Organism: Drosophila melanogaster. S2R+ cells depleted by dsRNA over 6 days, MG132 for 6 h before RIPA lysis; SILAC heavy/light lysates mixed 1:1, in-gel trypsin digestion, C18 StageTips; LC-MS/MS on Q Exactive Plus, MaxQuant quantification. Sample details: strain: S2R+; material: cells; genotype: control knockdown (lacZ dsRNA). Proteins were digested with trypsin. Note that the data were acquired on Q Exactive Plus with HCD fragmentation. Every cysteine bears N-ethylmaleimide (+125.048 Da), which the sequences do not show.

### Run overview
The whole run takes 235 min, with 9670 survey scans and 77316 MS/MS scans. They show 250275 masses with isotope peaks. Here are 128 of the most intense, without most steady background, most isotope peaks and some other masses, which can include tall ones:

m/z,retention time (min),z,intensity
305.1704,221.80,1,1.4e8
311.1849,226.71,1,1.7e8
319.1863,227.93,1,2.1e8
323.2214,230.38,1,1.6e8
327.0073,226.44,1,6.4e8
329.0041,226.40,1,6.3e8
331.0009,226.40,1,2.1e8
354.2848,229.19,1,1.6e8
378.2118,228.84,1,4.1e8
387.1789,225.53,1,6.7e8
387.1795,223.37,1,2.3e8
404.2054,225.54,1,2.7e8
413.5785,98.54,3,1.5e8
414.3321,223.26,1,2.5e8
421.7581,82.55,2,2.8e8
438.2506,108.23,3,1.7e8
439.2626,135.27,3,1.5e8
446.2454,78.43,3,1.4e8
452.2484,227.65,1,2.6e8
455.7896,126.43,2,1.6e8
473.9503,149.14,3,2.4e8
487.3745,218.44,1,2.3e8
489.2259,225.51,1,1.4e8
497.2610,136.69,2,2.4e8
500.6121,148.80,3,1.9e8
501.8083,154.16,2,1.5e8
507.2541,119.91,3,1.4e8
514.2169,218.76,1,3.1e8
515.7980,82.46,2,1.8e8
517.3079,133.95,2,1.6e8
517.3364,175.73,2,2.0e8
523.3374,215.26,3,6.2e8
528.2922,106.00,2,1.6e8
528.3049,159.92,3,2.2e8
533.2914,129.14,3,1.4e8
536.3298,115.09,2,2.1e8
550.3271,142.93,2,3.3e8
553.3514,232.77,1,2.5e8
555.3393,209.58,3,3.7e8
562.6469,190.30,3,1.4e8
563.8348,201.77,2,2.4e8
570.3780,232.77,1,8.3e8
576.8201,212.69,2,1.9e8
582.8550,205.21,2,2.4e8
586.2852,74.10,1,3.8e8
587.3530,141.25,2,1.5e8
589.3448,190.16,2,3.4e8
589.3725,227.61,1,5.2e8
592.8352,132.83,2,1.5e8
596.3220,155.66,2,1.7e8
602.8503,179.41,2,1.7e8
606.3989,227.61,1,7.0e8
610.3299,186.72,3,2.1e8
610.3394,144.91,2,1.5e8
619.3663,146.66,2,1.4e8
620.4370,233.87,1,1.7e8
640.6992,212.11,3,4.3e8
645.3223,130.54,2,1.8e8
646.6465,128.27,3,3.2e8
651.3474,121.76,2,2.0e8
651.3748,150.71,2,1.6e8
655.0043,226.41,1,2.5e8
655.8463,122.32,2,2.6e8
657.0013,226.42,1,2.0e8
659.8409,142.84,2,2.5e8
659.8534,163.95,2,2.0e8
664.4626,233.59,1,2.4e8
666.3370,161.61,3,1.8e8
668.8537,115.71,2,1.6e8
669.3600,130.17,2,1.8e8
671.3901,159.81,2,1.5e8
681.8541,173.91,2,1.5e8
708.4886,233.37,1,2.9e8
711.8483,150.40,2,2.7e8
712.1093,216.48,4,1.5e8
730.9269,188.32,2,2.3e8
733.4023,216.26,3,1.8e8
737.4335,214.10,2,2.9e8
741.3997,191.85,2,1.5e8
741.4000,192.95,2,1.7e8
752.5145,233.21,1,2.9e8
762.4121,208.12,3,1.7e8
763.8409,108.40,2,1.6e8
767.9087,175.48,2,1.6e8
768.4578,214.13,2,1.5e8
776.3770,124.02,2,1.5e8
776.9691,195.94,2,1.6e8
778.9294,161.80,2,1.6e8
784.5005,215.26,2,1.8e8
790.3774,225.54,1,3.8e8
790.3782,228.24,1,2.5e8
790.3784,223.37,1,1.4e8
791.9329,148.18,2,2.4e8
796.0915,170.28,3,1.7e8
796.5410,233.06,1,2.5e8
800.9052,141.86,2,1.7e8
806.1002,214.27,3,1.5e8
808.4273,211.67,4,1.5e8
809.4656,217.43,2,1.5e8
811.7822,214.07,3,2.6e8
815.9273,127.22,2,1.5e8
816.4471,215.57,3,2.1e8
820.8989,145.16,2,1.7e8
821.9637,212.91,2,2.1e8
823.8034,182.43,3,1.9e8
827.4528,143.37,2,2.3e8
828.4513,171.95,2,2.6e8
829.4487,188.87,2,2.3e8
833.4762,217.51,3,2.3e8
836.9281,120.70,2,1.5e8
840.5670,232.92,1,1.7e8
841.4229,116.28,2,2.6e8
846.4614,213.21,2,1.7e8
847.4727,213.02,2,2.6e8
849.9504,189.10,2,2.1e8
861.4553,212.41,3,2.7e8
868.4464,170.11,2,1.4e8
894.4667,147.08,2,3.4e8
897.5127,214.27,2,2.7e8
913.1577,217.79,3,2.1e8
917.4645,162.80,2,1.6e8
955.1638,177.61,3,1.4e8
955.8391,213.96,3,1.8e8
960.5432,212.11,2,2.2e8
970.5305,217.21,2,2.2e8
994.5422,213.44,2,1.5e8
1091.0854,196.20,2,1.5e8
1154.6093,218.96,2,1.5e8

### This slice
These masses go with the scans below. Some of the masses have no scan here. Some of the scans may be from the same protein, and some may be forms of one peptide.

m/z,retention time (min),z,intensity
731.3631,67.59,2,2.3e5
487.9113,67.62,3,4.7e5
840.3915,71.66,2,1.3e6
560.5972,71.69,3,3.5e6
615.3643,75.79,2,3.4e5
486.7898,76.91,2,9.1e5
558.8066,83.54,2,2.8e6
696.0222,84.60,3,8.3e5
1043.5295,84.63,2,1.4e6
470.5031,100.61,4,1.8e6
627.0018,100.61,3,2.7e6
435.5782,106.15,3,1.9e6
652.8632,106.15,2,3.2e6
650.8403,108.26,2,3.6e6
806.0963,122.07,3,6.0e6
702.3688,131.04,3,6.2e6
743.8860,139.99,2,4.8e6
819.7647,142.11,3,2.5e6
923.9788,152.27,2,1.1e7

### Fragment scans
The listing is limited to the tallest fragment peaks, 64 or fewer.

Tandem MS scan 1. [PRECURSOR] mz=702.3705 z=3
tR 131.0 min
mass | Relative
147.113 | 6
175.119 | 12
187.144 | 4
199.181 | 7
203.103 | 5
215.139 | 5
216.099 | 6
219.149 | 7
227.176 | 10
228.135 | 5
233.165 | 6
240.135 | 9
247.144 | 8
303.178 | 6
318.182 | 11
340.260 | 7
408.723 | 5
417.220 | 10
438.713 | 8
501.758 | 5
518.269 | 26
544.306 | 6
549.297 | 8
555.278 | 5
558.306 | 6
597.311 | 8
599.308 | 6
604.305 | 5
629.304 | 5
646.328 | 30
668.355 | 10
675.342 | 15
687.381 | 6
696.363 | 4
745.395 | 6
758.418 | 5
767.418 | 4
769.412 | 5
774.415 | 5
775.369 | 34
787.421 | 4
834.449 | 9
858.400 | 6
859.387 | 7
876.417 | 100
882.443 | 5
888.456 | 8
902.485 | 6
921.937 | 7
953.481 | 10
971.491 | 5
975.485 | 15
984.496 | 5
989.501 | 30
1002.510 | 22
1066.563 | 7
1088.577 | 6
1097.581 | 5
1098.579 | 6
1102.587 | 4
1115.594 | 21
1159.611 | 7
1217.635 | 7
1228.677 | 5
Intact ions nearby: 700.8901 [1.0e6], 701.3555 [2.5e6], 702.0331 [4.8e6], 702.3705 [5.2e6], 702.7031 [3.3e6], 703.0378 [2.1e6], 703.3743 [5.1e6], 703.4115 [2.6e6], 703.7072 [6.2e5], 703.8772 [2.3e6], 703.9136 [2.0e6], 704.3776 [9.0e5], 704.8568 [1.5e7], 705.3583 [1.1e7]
Hits:
#1 EKSDILTTNLLTEQTNQR via the M+1 peak: 99%
Labelled peaks:
y1 175.119
y2 303.178
y3 417.220
y4 518.269
y5 646.328
y6 775.369
y7 876.417
y7²⁺ 438.713
y8 989.501
y9 1102.587
b7 787.421
b9 1002.510
b9²⁺ 501.758
b10 1115.594
b10²⁺ 558.306
b11 1228.677
y5-NH3 629.304
y7-H2O 858.400
y7-NH3 859.387
y8-H2O 971.491
b2-H2O 240.135
b5-H2O 555.278
b6-H2O 668.355
b7-H2O 769.412
b9-H2O 984.496
b10-H2O 1097.581
b10-H2O²⁺ 549.297
precursor-NH3³⁺ 696.363
int(LT-CO) 187.144
int(IL-CO) 199.181
int(TT) 203.103
int(LT) 215.139
int(TN) 216.099
int(IL) 227.176
int(NL) 228.135
b10-H2O iso1 1098.579

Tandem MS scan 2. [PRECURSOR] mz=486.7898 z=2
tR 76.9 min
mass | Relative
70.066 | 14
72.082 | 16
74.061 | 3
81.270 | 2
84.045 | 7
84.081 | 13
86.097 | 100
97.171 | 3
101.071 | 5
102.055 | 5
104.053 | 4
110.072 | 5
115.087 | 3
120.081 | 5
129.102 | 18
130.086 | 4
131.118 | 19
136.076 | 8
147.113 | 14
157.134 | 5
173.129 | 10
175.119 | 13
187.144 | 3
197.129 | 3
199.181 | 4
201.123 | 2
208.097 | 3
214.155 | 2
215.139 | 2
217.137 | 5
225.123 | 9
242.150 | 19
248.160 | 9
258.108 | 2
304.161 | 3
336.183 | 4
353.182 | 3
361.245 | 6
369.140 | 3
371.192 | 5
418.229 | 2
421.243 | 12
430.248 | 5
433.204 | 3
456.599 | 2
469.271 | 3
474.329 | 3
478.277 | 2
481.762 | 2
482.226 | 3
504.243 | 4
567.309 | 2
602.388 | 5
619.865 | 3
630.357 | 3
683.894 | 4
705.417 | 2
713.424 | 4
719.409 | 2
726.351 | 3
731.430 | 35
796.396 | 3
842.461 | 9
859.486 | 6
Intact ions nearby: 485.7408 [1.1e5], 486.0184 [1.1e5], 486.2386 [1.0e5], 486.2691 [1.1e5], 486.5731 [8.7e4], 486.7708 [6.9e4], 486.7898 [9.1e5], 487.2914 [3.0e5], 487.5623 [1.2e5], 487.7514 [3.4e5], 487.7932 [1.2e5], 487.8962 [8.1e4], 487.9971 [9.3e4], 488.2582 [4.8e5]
Hits:
#1 LQEQLLTK: 99%
Labelled peaks:
y1 147.113
y2 248.160
y3 361.245
y4 474.329
y5 602.388
y6 731.430
y7 859.486
y7²⁺ 430.248
b2 242.150
b3 371.192
y1-H2O 129.102
y1-NH3 130.086
y6-H2O 713.424
y7-NH3 842.461
y7-H2O²⁺ 421.243
b2-NH3 225.123
b3-H2O 353.182
b4-NH3 482.226
a2 214.155
precursor-NH3²⁺ 478.277
int(LT-CO) 187.144
int(LT-H2O) 197.129
int(LT) 215.139
int(QE) 258.108
imm. T 74.061
imm. E-H2O 84.045
imm. K-NH3 84.081
imm. L/I 86.097
imm. Q 101.071
imm. E 102.055

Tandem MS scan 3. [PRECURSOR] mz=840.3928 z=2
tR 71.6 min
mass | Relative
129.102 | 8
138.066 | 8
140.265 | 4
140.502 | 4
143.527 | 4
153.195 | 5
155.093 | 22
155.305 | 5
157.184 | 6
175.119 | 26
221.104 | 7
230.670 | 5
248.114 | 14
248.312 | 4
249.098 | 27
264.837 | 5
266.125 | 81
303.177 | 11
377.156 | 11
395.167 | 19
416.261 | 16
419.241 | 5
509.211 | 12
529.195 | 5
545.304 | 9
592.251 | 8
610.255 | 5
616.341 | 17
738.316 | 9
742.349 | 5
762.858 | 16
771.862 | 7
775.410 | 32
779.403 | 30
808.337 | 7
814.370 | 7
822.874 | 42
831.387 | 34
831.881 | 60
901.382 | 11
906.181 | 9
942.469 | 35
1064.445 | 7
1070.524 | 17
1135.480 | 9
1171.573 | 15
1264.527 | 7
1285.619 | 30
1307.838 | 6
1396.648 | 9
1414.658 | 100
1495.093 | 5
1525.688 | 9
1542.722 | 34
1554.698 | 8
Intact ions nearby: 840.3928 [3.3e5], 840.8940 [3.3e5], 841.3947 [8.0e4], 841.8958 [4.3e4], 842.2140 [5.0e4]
Hits:
#1 HQENTQYYAEIQR: 99%
Labelled peaks:
y1 175.119
y2 303.177
y3 416.261
y4 545.304
y5 616.341
y6 779.403
y7 942.469
y8 1070.524
y9 1171.573
y10 1285.619
y11 1414.658
y12 1542.722
y12²⁺ 771.862
b2 266.125
b3 395.167
b4 509.211
b5 610.255
b6 738.316
b7 901.382
b8 1064.445
b9 1135.480
b10 1264.527
y11-H2O 1396.648
y12-NH3 1525.688
y12-H2O²⁺ 762.858
b2-H2O 248.114
b2-NH3 249.098
b3-H2O 377.156
b5-H2O 592.251
precursor-H2O²⁺ 831.387
precursor-NH3²⁺ 831.881

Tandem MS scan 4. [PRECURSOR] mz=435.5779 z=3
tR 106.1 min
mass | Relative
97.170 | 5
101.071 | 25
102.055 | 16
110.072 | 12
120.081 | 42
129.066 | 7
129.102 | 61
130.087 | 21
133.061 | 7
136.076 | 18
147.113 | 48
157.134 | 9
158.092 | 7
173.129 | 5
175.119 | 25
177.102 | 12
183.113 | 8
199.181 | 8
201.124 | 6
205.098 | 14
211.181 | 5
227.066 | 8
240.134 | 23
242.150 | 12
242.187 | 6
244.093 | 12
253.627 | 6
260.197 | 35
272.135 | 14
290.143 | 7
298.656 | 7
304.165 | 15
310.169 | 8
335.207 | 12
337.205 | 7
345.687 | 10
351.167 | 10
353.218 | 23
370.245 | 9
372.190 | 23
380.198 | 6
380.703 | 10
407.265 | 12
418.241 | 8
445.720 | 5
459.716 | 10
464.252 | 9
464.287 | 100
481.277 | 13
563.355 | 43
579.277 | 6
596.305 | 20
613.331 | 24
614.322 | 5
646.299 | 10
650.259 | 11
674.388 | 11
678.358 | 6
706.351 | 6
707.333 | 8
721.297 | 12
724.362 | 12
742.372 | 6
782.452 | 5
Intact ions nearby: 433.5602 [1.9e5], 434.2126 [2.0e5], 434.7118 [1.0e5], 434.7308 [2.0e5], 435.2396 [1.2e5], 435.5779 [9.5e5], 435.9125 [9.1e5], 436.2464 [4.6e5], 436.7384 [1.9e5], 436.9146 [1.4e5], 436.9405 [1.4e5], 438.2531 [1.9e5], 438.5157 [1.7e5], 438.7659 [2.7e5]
Hits:
#1 EKLQDQVGFLK: 99%
Labelled peaks:
y1 147.113
y2 260.197
y3 407.265
y4 464.287
y5 563.355
b6 742.372
y1-H2O 129.102
y1-NH3 130.087
y2-H2O 242.187
y6-NH3 674.388
b2-H2O 240.134
b3-H2O 353.218
b4-H2O 481.277
b5-H2O 596.305
b5-H2O²⁺ 298.656
b6-H2O 724.362
a1 102.055
int(GF-CO) 177.102
int(GF) 205.098
int(LQ) 242.150
int(QD) 244.093
int(VGF) 304.165
int(KLQ) 370.245
imm. Q 101.071
imm. F 120.081

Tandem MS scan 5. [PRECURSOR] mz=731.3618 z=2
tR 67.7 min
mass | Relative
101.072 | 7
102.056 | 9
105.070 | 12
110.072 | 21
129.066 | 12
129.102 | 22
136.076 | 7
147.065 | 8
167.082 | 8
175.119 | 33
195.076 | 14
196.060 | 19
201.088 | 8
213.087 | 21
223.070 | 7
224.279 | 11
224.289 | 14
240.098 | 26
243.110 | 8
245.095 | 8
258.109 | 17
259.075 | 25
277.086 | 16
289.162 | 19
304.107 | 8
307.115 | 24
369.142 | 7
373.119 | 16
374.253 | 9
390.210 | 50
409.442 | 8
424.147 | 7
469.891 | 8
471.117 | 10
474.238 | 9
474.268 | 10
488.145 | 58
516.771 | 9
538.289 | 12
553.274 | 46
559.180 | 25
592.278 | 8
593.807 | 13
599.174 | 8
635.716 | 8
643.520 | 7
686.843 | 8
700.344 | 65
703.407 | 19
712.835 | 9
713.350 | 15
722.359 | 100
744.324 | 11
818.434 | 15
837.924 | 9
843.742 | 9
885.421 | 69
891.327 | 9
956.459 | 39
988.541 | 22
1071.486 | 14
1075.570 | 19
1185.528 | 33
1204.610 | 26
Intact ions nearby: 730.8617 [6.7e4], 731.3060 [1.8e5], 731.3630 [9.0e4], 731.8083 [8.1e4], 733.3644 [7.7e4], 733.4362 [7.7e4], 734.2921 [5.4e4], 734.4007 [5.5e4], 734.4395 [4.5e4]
Hits:
#1 EQESGLDSELAKR: 99%
Labelled peaks:
y1 175.119
y3 374.253
y6 703.407
y7 818.434
y9 988.541
y10 1075.570
y10²⁺ 538.289
y11 1204.610
b2 258.109
y11-H2O²⁺ 593.807
b2-H2O 240.098
b3-H2O 369.142
a1 102.056
precursor-H2O²⁺ 722.359
imm. Q 101.072
Looks chimeric with: EM[Oxidation]NDAGQFYTNR, charge 2, m/z 731.31; its peaks: b2 277.086, y2 289.162, y3 390.210, y4 553.274, y5 700.344, y7 885.421, y8 956.459, y9 1071.486, y10 1185.528

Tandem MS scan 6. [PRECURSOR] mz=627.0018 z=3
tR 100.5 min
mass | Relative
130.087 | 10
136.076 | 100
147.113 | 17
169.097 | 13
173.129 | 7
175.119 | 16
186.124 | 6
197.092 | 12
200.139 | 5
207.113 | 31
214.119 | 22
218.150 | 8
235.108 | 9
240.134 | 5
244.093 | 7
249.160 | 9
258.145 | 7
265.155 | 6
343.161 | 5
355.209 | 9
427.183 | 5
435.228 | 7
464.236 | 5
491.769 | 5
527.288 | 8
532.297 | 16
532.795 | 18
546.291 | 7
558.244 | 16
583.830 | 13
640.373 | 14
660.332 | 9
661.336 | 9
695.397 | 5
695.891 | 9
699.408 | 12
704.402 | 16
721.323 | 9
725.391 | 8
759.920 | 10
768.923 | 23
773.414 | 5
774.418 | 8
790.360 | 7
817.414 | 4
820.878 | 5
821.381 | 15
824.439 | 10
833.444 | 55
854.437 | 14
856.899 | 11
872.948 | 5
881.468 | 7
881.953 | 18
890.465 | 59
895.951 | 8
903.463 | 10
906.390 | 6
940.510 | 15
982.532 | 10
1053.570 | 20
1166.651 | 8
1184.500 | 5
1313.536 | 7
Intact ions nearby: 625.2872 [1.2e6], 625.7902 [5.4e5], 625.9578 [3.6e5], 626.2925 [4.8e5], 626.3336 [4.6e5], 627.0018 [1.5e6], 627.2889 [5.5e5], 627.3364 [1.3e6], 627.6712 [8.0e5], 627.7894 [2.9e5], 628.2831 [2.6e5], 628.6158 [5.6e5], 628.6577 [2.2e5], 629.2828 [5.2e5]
Hits:
#1 VNEEQLLAKEEQLHAK: 99%
Labelled peaks:
y1 147.113
y2 218.150
y3 355.209
y6 725.391
y7 854.437
y8 982.532
y8²⁺ 491.769
y9 1053.570
y9²⁺ 527.288
y10 1166.651
y10²⁺ 583.830
y11²⁺ 640.373
y12²⁺ 704.402
y13²⁺ 768.923
y14²⁺ 833.444
y15²⁺ 890.465
b2 214.119
b3 343.161
y1-NH3 130.087
y2-H2O 200.139
y12-H2O²⁺ 695.397
y12-NH3²⁺ 695.891
y13-H2O²⁺ 759.920
y14-H2O²⁺ 824.439
y15-H2O²⁺ 881.468
y15-NH3²⁺ 881.953
b2-NH3 197.092
a2 186.124
int(KE-H2O) 240.134
int(NE) 244.093
int(KE) 258.145

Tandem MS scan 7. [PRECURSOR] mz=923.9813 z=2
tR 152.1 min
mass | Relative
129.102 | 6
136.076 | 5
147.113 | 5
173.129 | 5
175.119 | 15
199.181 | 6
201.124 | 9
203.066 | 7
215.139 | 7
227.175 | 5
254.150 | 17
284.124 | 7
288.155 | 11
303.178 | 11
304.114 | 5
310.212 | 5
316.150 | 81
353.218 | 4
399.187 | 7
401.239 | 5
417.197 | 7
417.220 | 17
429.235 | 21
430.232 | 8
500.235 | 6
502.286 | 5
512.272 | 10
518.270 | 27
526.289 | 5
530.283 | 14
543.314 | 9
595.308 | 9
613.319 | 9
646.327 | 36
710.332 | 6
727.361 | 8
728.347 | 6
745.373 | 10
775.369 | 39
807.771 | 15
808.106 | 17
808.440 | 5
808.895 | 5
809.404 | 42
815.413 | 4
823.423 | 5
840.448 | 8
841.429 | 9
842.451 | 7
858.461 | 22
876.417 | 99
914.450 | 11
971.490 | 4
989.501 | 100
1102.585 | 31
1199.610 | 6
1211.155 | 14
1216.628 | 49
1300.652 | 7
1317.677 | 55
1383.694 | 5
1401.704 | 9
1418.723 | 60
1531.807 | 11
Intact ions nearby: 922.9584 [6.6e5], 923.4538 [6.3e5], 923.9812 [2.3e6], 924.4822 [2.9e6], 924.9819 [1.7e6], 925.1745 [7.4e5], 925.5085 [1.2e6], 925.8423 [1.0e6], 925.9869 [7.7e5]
Hits:
#1 SDILTTNLLTEQTNQR: 99%
Labelled peaks:
y1 175.119
y2 303.178
y3 417.220
y4 518.270
y5 646.327
y6 775.369
y7 876.417
y8 989.501
y9 1102.585
y10 1216.628
y11 1317.677
y12 1418.723
y13 1531.807
b2 203.066
b3 316.150
b4 429.235
b5 530.283
b7 745.373
b8 858.461
y8-H2O 971.490
y10-NH3 1199.610
y11-NH3 1300.652
y12-NH3 1401.704
b5-H2O 512.272
b6-H2O 613.319
b7-H2O 727.361
b7-NH3 728.347
b8-H2O 840.448
b8-NH3 841.429
a3 288.155
a4 401.239
a5 502.286
int(IL-CO) 199.181
int(LT) 215.139
int(IL) 227.175
int(LTTN) 430.232

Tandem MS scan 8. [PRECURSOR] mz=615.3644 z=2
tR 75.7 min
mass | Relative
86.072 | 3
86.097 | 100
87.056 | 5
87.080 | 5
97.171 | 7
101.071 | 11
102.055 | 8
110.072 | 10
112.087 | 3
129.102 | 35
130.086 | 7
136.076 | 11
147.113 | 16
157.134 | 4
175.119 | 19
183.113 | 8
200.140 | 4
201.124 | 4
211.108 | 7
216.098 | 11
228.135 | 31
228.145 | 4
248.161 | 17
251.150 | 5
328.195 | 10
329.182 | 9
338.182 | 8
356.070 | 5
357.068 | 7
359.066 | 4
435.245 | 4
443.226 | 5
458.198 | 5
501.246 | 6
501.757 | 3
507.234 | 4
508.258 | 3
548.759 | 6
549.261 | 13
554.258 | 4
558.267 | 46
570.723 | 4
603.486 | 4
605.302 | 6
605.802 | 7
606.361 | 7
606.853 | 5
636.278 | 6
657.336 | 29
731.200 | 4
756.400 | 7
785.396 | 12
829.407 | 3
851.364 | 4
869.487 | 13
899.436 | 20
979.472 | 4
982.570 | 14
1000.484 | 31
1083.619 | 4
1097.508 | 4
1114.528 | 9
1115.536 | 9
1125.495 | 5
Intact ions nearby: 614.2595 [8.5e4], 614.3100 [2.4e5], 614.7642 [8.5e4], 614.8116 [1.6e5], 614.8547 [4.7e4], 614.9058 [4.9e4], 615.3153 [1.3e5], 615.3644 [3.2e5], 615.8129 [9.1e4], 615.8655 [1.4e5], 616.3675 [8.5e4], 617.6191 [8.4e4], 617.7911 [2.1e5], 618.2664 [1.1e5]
Hits:
#1 TRLQEQLLTK: 90%
Labelled peaks:
y1 147.113
y2 248.161
b6 756.400
b7 869.487
b7²⁺ 435.245
b8 982.570
b9 1083.619
y1-H2O 129.102
y1-NH3 130.086
precursor-H2O²⁺ 606.361
precursor-NH3²⁺ 606.853
imm. L/I 86.097
imm. Q 101.071
imm. E 102.055
imm. R-NH3 112.087
Looks chimeric with: INTNQVGYYR, charge 2, m/z 614.31; its peaks: y1 175.119, b2 228.135, b3 329.182, y2 338.182, b4 443.226, y3 501.246, y4 558.267, y5 657.336, y6 785.396, y7 899.436, y8 1000.484, y9 1114.528

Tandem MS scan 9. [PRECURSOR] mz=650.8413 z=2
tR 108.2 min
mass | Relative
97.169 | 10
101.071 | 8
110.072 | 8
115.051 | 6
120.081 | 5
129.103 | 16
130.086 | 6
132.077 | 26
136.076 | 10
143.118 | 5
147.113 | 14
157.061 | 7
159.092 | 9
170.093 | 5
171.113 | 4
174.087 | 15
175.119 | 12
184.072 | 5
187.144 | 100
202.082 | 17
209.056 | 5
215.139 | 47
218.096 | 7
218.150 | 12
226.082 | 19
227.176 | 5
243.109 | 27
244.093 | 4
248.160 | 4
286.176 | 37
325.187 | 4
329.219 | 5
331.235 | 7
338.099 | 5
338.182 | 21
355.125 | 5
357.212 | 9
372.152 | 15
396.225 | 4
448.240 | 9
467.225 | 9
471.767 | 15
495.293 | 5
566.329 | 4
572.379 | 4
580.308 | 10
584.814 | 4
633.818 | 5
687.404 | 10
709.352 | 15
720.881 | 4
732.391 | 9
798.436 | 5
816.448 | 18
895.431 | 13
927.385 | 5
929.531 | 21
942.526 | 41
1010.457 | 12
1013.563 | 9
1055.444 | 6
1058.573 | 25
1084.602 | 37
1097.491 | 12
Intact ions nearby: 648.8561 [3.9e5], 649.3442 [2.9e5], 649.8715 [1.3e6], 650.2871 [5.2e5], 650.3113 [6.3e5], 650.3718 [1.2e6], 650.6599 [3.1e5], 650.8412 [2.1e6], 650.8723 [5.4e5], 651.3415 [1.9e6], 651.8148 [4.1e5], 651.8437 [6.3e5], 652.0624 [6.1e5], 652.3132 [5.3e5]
Hits:
#1 NQELEDQLLAK: 99%
Labelled peaks:
y1 147.113
y2 218.150
y3 331.235
y5 572.379
y6 687.404
y7 816.448
y8 929.531
y9 1058.573
b2 243.109
b3 372.152
y1-H2O 129.103
y1-NH3 130.086
y7-H2O 798.436
y10-H2O²⁺ 584.814
b2-NH3 226.082
b3-NH3 355.125
b4-H2O 467.225
imm. Q 101.071
Looks chimeric with: NSSDWEIEYR, charge 2, m/z 649.79; its peaks: y1 175.119, b2 202.082, y2 338.182, y4 580.308, y5 709.352, y6 895.431, y7 1010.457, y8 1097.491

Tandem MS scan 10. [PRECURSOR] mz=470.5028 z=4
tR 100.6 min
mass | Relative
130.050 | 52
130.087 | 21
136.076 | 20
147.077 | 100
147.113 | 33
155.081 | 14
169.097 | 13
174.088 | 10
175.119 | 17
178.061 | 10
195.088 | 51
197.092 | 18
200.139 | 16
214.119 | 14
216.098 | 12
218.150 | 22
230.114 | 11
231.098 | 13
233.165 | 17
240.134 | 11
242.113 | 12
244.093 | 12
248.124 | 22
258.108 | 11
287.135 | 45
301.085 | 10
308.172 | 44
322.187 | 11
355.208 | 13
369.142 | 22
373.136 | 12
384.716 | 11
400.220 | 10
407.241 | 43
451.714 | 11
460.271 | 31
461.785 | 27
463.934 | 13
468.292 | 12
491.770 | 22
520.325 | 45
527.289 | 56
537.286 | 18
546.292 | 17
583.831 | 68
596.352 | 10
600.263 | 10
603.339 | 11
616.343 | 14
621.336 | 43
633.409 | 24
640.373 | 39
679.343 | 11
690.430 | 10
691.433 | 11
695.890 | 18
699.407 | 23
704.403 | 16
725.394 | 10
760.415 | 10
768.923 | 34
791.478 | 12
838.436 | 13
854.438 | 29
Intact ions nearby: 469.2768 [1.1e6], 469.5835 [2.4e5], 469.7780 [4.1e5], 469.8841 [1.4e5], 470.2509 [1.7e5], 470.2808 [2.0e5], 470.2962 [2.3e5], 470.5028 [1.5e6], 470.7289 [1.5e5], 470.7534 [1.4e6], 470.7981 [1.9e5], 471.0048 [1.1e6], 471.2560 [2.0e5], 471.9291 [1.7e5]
Same neutral mass as scan 6, at another charge and at about the same time. The peaks in common include scan 6's y6, y7, y8²⁺, y9²⁺, y10²⁺, y11²⁺, y12²⁺ and y13²⁺.
Hits:
#1 VNEEQLLAKEEQLHAK: 99%
Labelled peaks:
y1 147.113
y2 218.150
y3 355.208
y4 468.292
y5 596.352
y6 725.394
y7 854.438
y8²⁺ 491.770
y9²⁺ 527.289
y10²⁺ 583.831
y11²⁺ 640.373
y12²⁺ 704.403
y13²⁺ 768.923
b2 214.119
b5 600.263
y1-NH3 130.087
y2-H2O 200.139
y12-NH3²⁺ 695.890
y13-NH3²⁺ 760.415
b2-NH3 197.092
int(LHA) 322.187
int(NEE) 373.136

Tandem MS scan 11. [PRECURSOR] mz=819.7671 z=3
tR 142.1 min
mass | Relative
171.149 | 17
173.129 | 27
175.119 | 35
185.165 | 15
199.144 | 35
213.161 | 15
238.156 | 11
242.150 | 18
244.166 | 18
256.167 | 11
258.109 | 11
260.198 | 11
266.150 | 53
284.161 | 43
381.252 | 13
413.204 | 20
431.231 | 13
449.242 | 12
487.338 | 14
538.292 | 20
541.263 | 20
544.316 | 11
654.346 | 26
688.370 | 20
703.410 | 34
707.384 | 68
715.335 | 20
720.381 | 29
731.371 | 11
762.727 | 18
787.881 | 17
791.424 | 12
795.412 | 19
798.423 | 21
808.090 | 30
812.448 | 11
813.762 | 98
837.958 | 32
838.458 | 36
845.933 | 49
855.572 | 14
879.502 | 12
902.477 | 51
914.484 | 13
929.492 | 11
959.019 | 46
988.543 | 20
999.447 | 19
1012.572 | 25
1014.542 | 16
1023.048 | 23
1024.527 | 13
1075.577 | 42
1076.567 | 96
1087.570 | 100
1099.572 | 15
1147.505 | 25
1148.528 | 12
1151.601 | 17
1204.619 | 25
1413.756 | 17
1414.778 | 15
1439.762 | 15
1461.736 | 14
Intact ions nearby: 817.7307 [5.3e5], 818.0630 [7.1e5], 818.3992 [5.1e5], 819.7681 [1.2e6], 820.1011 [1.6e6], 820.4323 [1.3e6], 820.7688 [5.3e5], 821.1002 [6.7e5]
Against scan 5, the neutral mass is about 995.57 Da heavier. The peaks in common include that scan's y1, y6, y9, y10, y10²⁺ and y11.
Hits:
#1 [Acetyl]-LQEQLLTKEQESGLDSELAKR: 75%
Labelled peaks:
y1 175.119
y4 487.338
y6 703.410
y9 988.543
y10 1075.577
y10²⁺ 538.292
y11 1204.619
y13²⁺ 731.371
y14²⁺ 795.412
y15²⁺ 845.933
y16²⁺ 902.477
y17²⁺ 959.019
y18²⁺ 1023.048
y19²⁺ 1087.570
y20²⁺ 1151.601
b2 284.161
b3 413.204
b4 541.263
b5 654.346
y18-NH3²⁺ 1014.542
b2-H2O 266.150
a2 256.167
precursor-H2O³⁺ 813.762
int(QL) 242.150
int(QE) 258.109

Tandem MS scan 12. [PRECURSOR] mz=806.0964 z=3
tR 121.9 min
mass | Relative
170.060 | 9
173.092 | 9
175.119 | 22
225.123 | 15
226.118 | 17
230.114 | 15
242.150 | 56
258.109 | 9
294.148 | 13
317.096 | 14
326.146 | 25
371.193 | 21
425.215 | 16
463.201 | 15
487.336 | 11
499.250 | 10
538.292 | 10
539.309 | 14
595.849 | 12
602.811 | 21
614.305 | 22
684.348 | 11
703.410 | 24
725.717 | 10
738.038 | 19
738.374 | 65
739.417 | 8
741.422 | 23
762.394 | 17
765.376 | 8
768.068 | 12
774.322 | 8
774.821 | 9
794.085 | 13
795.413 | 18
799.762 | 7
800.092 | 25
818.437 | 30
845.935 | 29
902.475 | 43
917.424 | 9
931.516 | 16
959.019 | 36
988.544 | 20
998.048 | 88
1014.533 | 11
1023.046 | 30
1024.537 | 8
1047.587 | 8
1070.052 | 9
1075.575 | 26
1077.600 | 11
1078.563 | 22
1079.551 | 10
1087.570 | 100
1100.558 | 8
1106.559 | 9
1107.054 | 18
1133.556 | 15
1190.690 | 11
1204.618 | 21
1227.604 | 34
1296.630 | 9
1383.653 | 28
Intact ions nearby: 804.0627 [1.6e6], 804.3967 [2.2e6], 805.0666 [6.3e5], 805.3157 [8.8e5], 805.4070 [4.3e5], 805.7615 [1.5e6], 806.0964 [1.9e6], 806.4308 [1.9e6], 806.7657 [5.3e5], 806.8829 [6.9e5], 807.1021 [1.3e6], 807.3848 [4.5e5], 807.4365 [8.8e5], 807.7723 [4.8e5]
Hits:
#1 LQEQLLTKEQESGLDSELAKR via the M+1 peak: 99%
Labelled peaks:
y1 175.119
y4 487.336
y6 703.410
y7 818.437
y8 931.516
y9 988.544
y10 1075.575
y10²⁺ 538.292
y11 1204.618
y11²⁺ 602.811
y14²⁺ 795.413
y15²⁺ 845.935
y16²⁺ 902.475
y17²⁺ 959.019
y18²⁺ 1023.046
y19²⁺ 1087.570
y20³⁺ 768.068
b2 242.150
b3 371.193
b4 499.250
y18-NH3²⁺ 1014.533
y19-H2O²⁺ 1078.563
b2-NH3 225.123
precursor-H2O³⁺ 799.762
precursor-NH3³⁺ 800.092
int(QE-CO) 230.114
int(QE) 258.109

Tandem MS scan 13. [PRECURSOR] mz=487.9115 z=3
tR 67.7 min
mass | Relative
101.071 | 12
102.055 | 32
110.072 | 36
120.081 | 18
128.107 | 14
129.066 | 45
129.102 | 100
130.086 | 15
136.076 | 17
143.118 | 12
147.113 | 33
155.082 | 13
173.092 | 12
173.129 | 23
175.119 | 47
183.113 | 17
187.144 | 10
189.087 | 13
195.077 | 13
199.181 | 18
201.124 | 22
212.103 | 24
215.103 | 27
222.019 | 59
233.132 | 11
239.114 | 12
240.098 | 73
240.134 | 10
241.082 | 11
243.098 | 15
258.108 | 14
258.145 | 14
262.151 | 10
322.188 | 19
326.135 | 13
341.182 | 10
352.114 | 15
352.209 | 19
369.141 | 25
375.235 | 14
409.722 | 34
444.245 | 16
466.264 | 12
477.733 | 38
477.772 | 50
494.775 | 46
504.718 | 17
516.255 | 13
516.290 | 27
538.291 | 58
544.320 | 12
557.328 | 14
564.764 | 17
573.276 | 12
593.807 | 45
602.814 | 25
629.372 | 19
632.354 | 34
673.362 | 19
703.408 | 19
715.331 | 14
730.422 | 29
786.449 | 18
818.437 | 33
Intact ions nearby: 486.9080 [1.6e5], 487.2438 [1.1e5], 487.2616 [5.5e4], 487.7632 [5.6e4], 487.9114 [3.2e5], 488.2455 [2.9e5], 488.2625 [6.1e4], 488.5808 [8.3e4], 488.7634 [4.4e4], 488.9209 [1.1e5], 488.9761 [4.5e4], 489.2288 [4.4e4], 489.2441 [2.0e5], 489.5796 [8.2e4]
Same neutral mass as scan 5, at another charge and at about the same time. Shared peaks include scan 5's b2, y1, y6, y7 and y10²⁺.
Hits:
#1 EQESGLDSELAKR: 99%
Labelled peaks:
y1 175.119
y6 703.408
y6²⁺ 352.209
y7 818.437
y7²⁺ 409.722
y8²⁺ 466.264
y9²⁺ 494.775
y10²⁺ 538.291
y11²⁺ 602.814
b2 258.108
y11-H2O²⁺ 593.807
b2-H2O 240.098
b2-NH3 241.082
b3-H2O 369.141
a1 102.055
int(SGL-H2O) 240.134
int(SGL) 258.145
imm. Q 101.071

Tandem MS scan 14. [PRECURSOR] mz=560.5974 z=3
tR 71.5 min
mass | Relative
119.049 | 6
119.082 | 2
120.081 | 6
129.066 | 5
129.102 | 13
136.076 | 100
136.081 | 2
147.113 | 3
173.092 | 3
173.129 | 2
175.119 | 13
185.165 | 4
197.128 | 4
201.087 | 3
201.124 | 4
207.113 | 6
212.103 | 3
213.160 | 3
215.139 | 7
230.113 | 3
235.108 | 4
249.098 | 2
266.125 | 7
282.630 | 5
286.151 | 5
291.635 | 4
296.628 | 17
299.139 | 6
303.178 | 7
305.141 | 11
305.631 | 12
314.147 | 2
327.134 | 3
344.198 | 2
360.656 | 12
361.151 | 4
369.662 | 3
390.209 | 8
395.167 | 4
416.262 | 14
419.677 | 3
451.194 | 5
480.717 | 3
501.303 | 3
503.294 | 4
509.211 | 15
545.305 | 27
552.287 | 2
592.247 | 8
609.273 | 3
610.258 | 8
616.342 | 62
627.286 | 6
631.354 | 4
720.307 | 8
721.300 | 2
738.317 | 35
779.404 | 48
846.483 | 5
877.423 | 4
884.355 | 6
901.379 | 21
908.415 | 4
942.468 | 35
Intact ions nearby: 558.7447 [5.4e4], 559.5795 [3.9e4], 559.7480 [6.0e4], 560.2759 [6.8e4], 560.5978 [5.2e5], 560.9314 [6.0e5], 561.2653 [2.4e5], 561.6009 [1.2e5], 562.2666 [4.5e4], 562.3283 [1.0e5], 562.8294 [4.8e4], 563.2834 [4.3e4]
Same neutral mass as scan 3, in a different charge state and at about the same time. Shared peaks include that scan's b7, y1, y2, y3, y4, y5, y6 and y7.
Hits:
#1 HQENTQYYAEIQR: 99%
Labelled peaks:
y1 175.119
y2 303.178
y3 416.262
y4 545.305
y5 616.342
y6 779.404
y6²⁺ 390.209
y7 942.468
b2 266.125
b3 395.167
b4 509.211
b5 610.258
b5²⁺ 305.631
b6 738.317
b6²⁺ 369.662
b7 901.379
b7²⁺ 451.194
y2-NH3 286.151
b2-NH3 249.098
b5-H2O 592.247
b5-H2O²⁺ 296.628
b6-H2O 720.307
b6-H2O²⁺ 360.656
b6-NH3²⁺ 361.151
b7-NH3 884.355
int(AE-CO) 173.092
int(AE) 201.087
int(YA-CO) 207.113
int(TQ-H2O) 212.103
int(TQ) 230.113
int(YA) 235.108
int(YY-CO) 299.139
int(YY) 327.134
imm. Y 136.076

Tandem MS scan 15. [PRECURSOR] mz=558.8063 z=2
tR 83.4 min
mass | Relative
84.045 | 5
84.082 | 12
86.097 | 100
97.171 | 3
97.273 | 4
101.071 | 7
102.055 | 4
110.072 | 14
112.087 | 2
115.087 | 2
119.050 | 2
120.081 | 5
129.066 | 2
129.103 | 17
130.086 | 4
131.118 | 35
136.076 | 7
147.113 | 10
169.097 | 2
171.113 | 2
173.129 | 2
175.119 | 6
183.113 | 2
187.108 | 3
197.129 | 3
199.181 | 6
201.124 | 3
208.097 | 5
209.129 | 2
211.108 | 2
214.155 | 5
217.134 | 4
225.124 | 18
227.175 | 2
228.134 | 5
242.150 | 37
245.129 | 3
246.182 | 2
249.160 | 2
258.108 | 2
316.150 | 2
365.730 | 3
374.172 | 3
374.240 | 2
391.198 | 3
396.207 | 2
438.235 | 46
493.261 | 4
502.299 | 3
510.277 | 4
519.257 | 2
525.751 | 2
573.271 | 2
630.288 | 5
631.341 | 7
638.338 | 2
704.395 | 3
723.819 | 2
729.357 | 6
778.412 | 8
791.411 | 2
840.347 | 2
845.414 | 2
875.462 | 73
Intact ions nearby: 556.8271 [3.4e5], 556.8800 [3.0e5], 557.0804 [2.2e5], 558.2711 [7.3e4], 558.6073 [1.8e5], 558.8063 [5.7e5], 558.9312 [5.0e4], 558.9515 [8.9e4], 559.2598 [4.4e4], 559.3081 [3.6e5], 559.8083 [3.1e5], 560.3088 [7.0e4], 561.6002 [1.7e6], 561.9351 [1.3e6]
Hits:
#1 LQPFEQQVK: 99%
Labelled peaks:
y1 147.113
y2 246.182
y3 374.240
y4 502.299
y5 631.341
y6 778.412
y7 875.462
y7²⁺ 438.235
b2 242.150
y1-H2O 129.103
y1-NH3 130.086
y8-H2O²⁺ 493.261
b2-NH3 225.124
a2 214.155
int(PF-CO) 217.134
int(QV) 228.134
int(PF) 245.129
int(EQ) 258.108
int(PFE) 374.172
int(PFEQQ) 630.288
int(PFEQQV) 729.357
imm. E-H2O 84.045
imm. K-NH3 84.082
imm. L/I 86.097
imm. Q 101.071
imm. E 102.055
imm. F 120.081

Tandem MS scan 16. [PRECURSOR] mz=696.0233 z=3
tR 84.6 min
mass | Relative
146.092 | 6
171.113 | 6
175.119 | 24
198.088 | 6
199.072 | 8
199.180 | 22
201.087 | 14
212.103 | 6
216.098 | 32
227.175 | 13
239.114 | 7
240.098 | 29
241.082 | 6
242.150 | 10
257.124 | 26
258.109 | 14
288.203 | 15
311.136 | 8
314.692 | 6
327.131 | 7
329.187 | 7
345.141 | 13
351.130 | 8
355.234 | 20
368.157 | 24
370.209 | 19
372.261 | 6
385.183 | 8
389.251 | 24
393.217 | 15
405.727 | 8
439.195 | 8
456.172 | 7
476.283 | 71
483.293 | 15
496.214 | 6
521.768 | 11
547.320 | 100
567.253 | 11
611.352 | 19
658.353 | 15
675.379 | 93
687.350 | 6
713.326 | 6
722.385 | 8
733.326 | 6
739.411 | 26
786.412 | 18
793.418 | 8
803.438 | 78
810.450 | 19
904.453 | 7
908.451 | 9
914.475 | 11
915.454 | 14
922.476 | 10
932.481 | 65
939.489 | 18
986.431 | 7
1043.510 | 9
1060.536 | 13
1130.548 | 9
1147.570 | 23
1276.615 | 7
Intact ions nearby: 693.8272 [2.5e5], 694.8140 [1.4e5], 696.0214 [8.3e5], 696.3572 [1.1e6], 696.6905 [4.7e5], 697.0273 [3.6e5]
Hits:
#1 LLQQQQAESQEQQASTLR: 99%
Labelled peaks:
y1 175.119
y2 288.203
y3 389.251
y4 476.283
y5 547.320
y6 675.379
y7 803.438
y8 932.481
y9 1060.536
y10 1147.570
y11 1276.615
b2 227.175
b3 355.234
b4 483.293
b5 611.352
b6 739.411
b7 810.450
b8 939.489
y6-NH3 658.353
y6-H2O²⁺ 329.187
y7-NH3 786.412
y7-H2O²⁺ 393.217
y8-H2O 914.475
y8-NH3 915.454
y9-NH3 1043.510
y9-H2O²⁺ 521.768
y10-NH3 1130.548
b6-NH3 722.385
b7-NH3 793.418
a2 199.180
int(SQ-H2O) 198.088
int(AE) 201.087
int(SQ) 216.098
int(QE-H2O) 240.098
int(LQ) 242.150
int(QQ) 257.124
int(QE) 258.109
int(ESQ-H2O) 327.131
int(ESQ) 345.141
int(LQQ) 370.209
int(QQQ) 385.183

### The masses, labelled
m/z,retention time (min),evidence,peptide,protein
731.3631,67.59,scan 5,EQESGLDSELAKR,Gmap
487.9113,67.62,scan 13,EQESGLDSELAKR,Gmap
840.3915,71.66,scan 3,HQENTQYYAEIQR,Gmap
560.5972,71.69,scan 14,HQENTQYYAEIQR,Gmap
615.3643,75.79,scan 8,TRLQEQLLTK,Gmap
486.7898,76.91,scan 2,LQEQLLTK,Gmap
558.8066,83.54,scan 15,LQPFEQQVK,Gmap
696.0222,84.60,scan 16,LLQQQQAESQEQQASTLR,Gmap
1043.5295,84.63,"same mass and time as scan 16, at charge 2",LLQQQQAESQEQQASTLR,Gmap
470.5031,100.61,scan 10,VNEEQLLAKEEQLHAK,Gmap
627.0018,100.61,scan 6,VNEEQLLAKEEQLHAK,Gmap
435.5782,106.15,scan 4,EKLQDQVGFLK,Gmap
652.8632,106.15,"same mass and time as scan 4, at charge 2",EKLQDQVGFLK,Gmap
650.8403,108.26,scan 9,NQELEDQLLAK,Gmap
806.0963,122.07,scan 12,LQEQLLTKEQESGLDSELAKR via the M+1 peak,Gmap
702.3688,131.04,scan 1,EKSDILTTNLLTEQTNQR via the M+1 peak,Gmap
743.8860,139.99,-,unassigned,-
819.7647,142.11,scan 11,[Acetyl]-LQEQLLTKEQESGLDSELAKR (uncertain),"Gmap, if the peptide is right"
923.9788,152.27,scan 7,SDILTTNLLTEQTNQR,Gmap

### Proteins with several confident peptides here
- Scans 1, 2, 3, 4, 5, 6, 7, 8, 9, 10, 12, 13, 14, 15 and 16: 12 peptides of Golgi microtubule-associated protein, isoform D (Gmap, A0A4D6K5M0). These scans cover residues 830-863, 883-898, 943-964 and 971-1017 of its 1401 residues. Scan 11 may belong here too.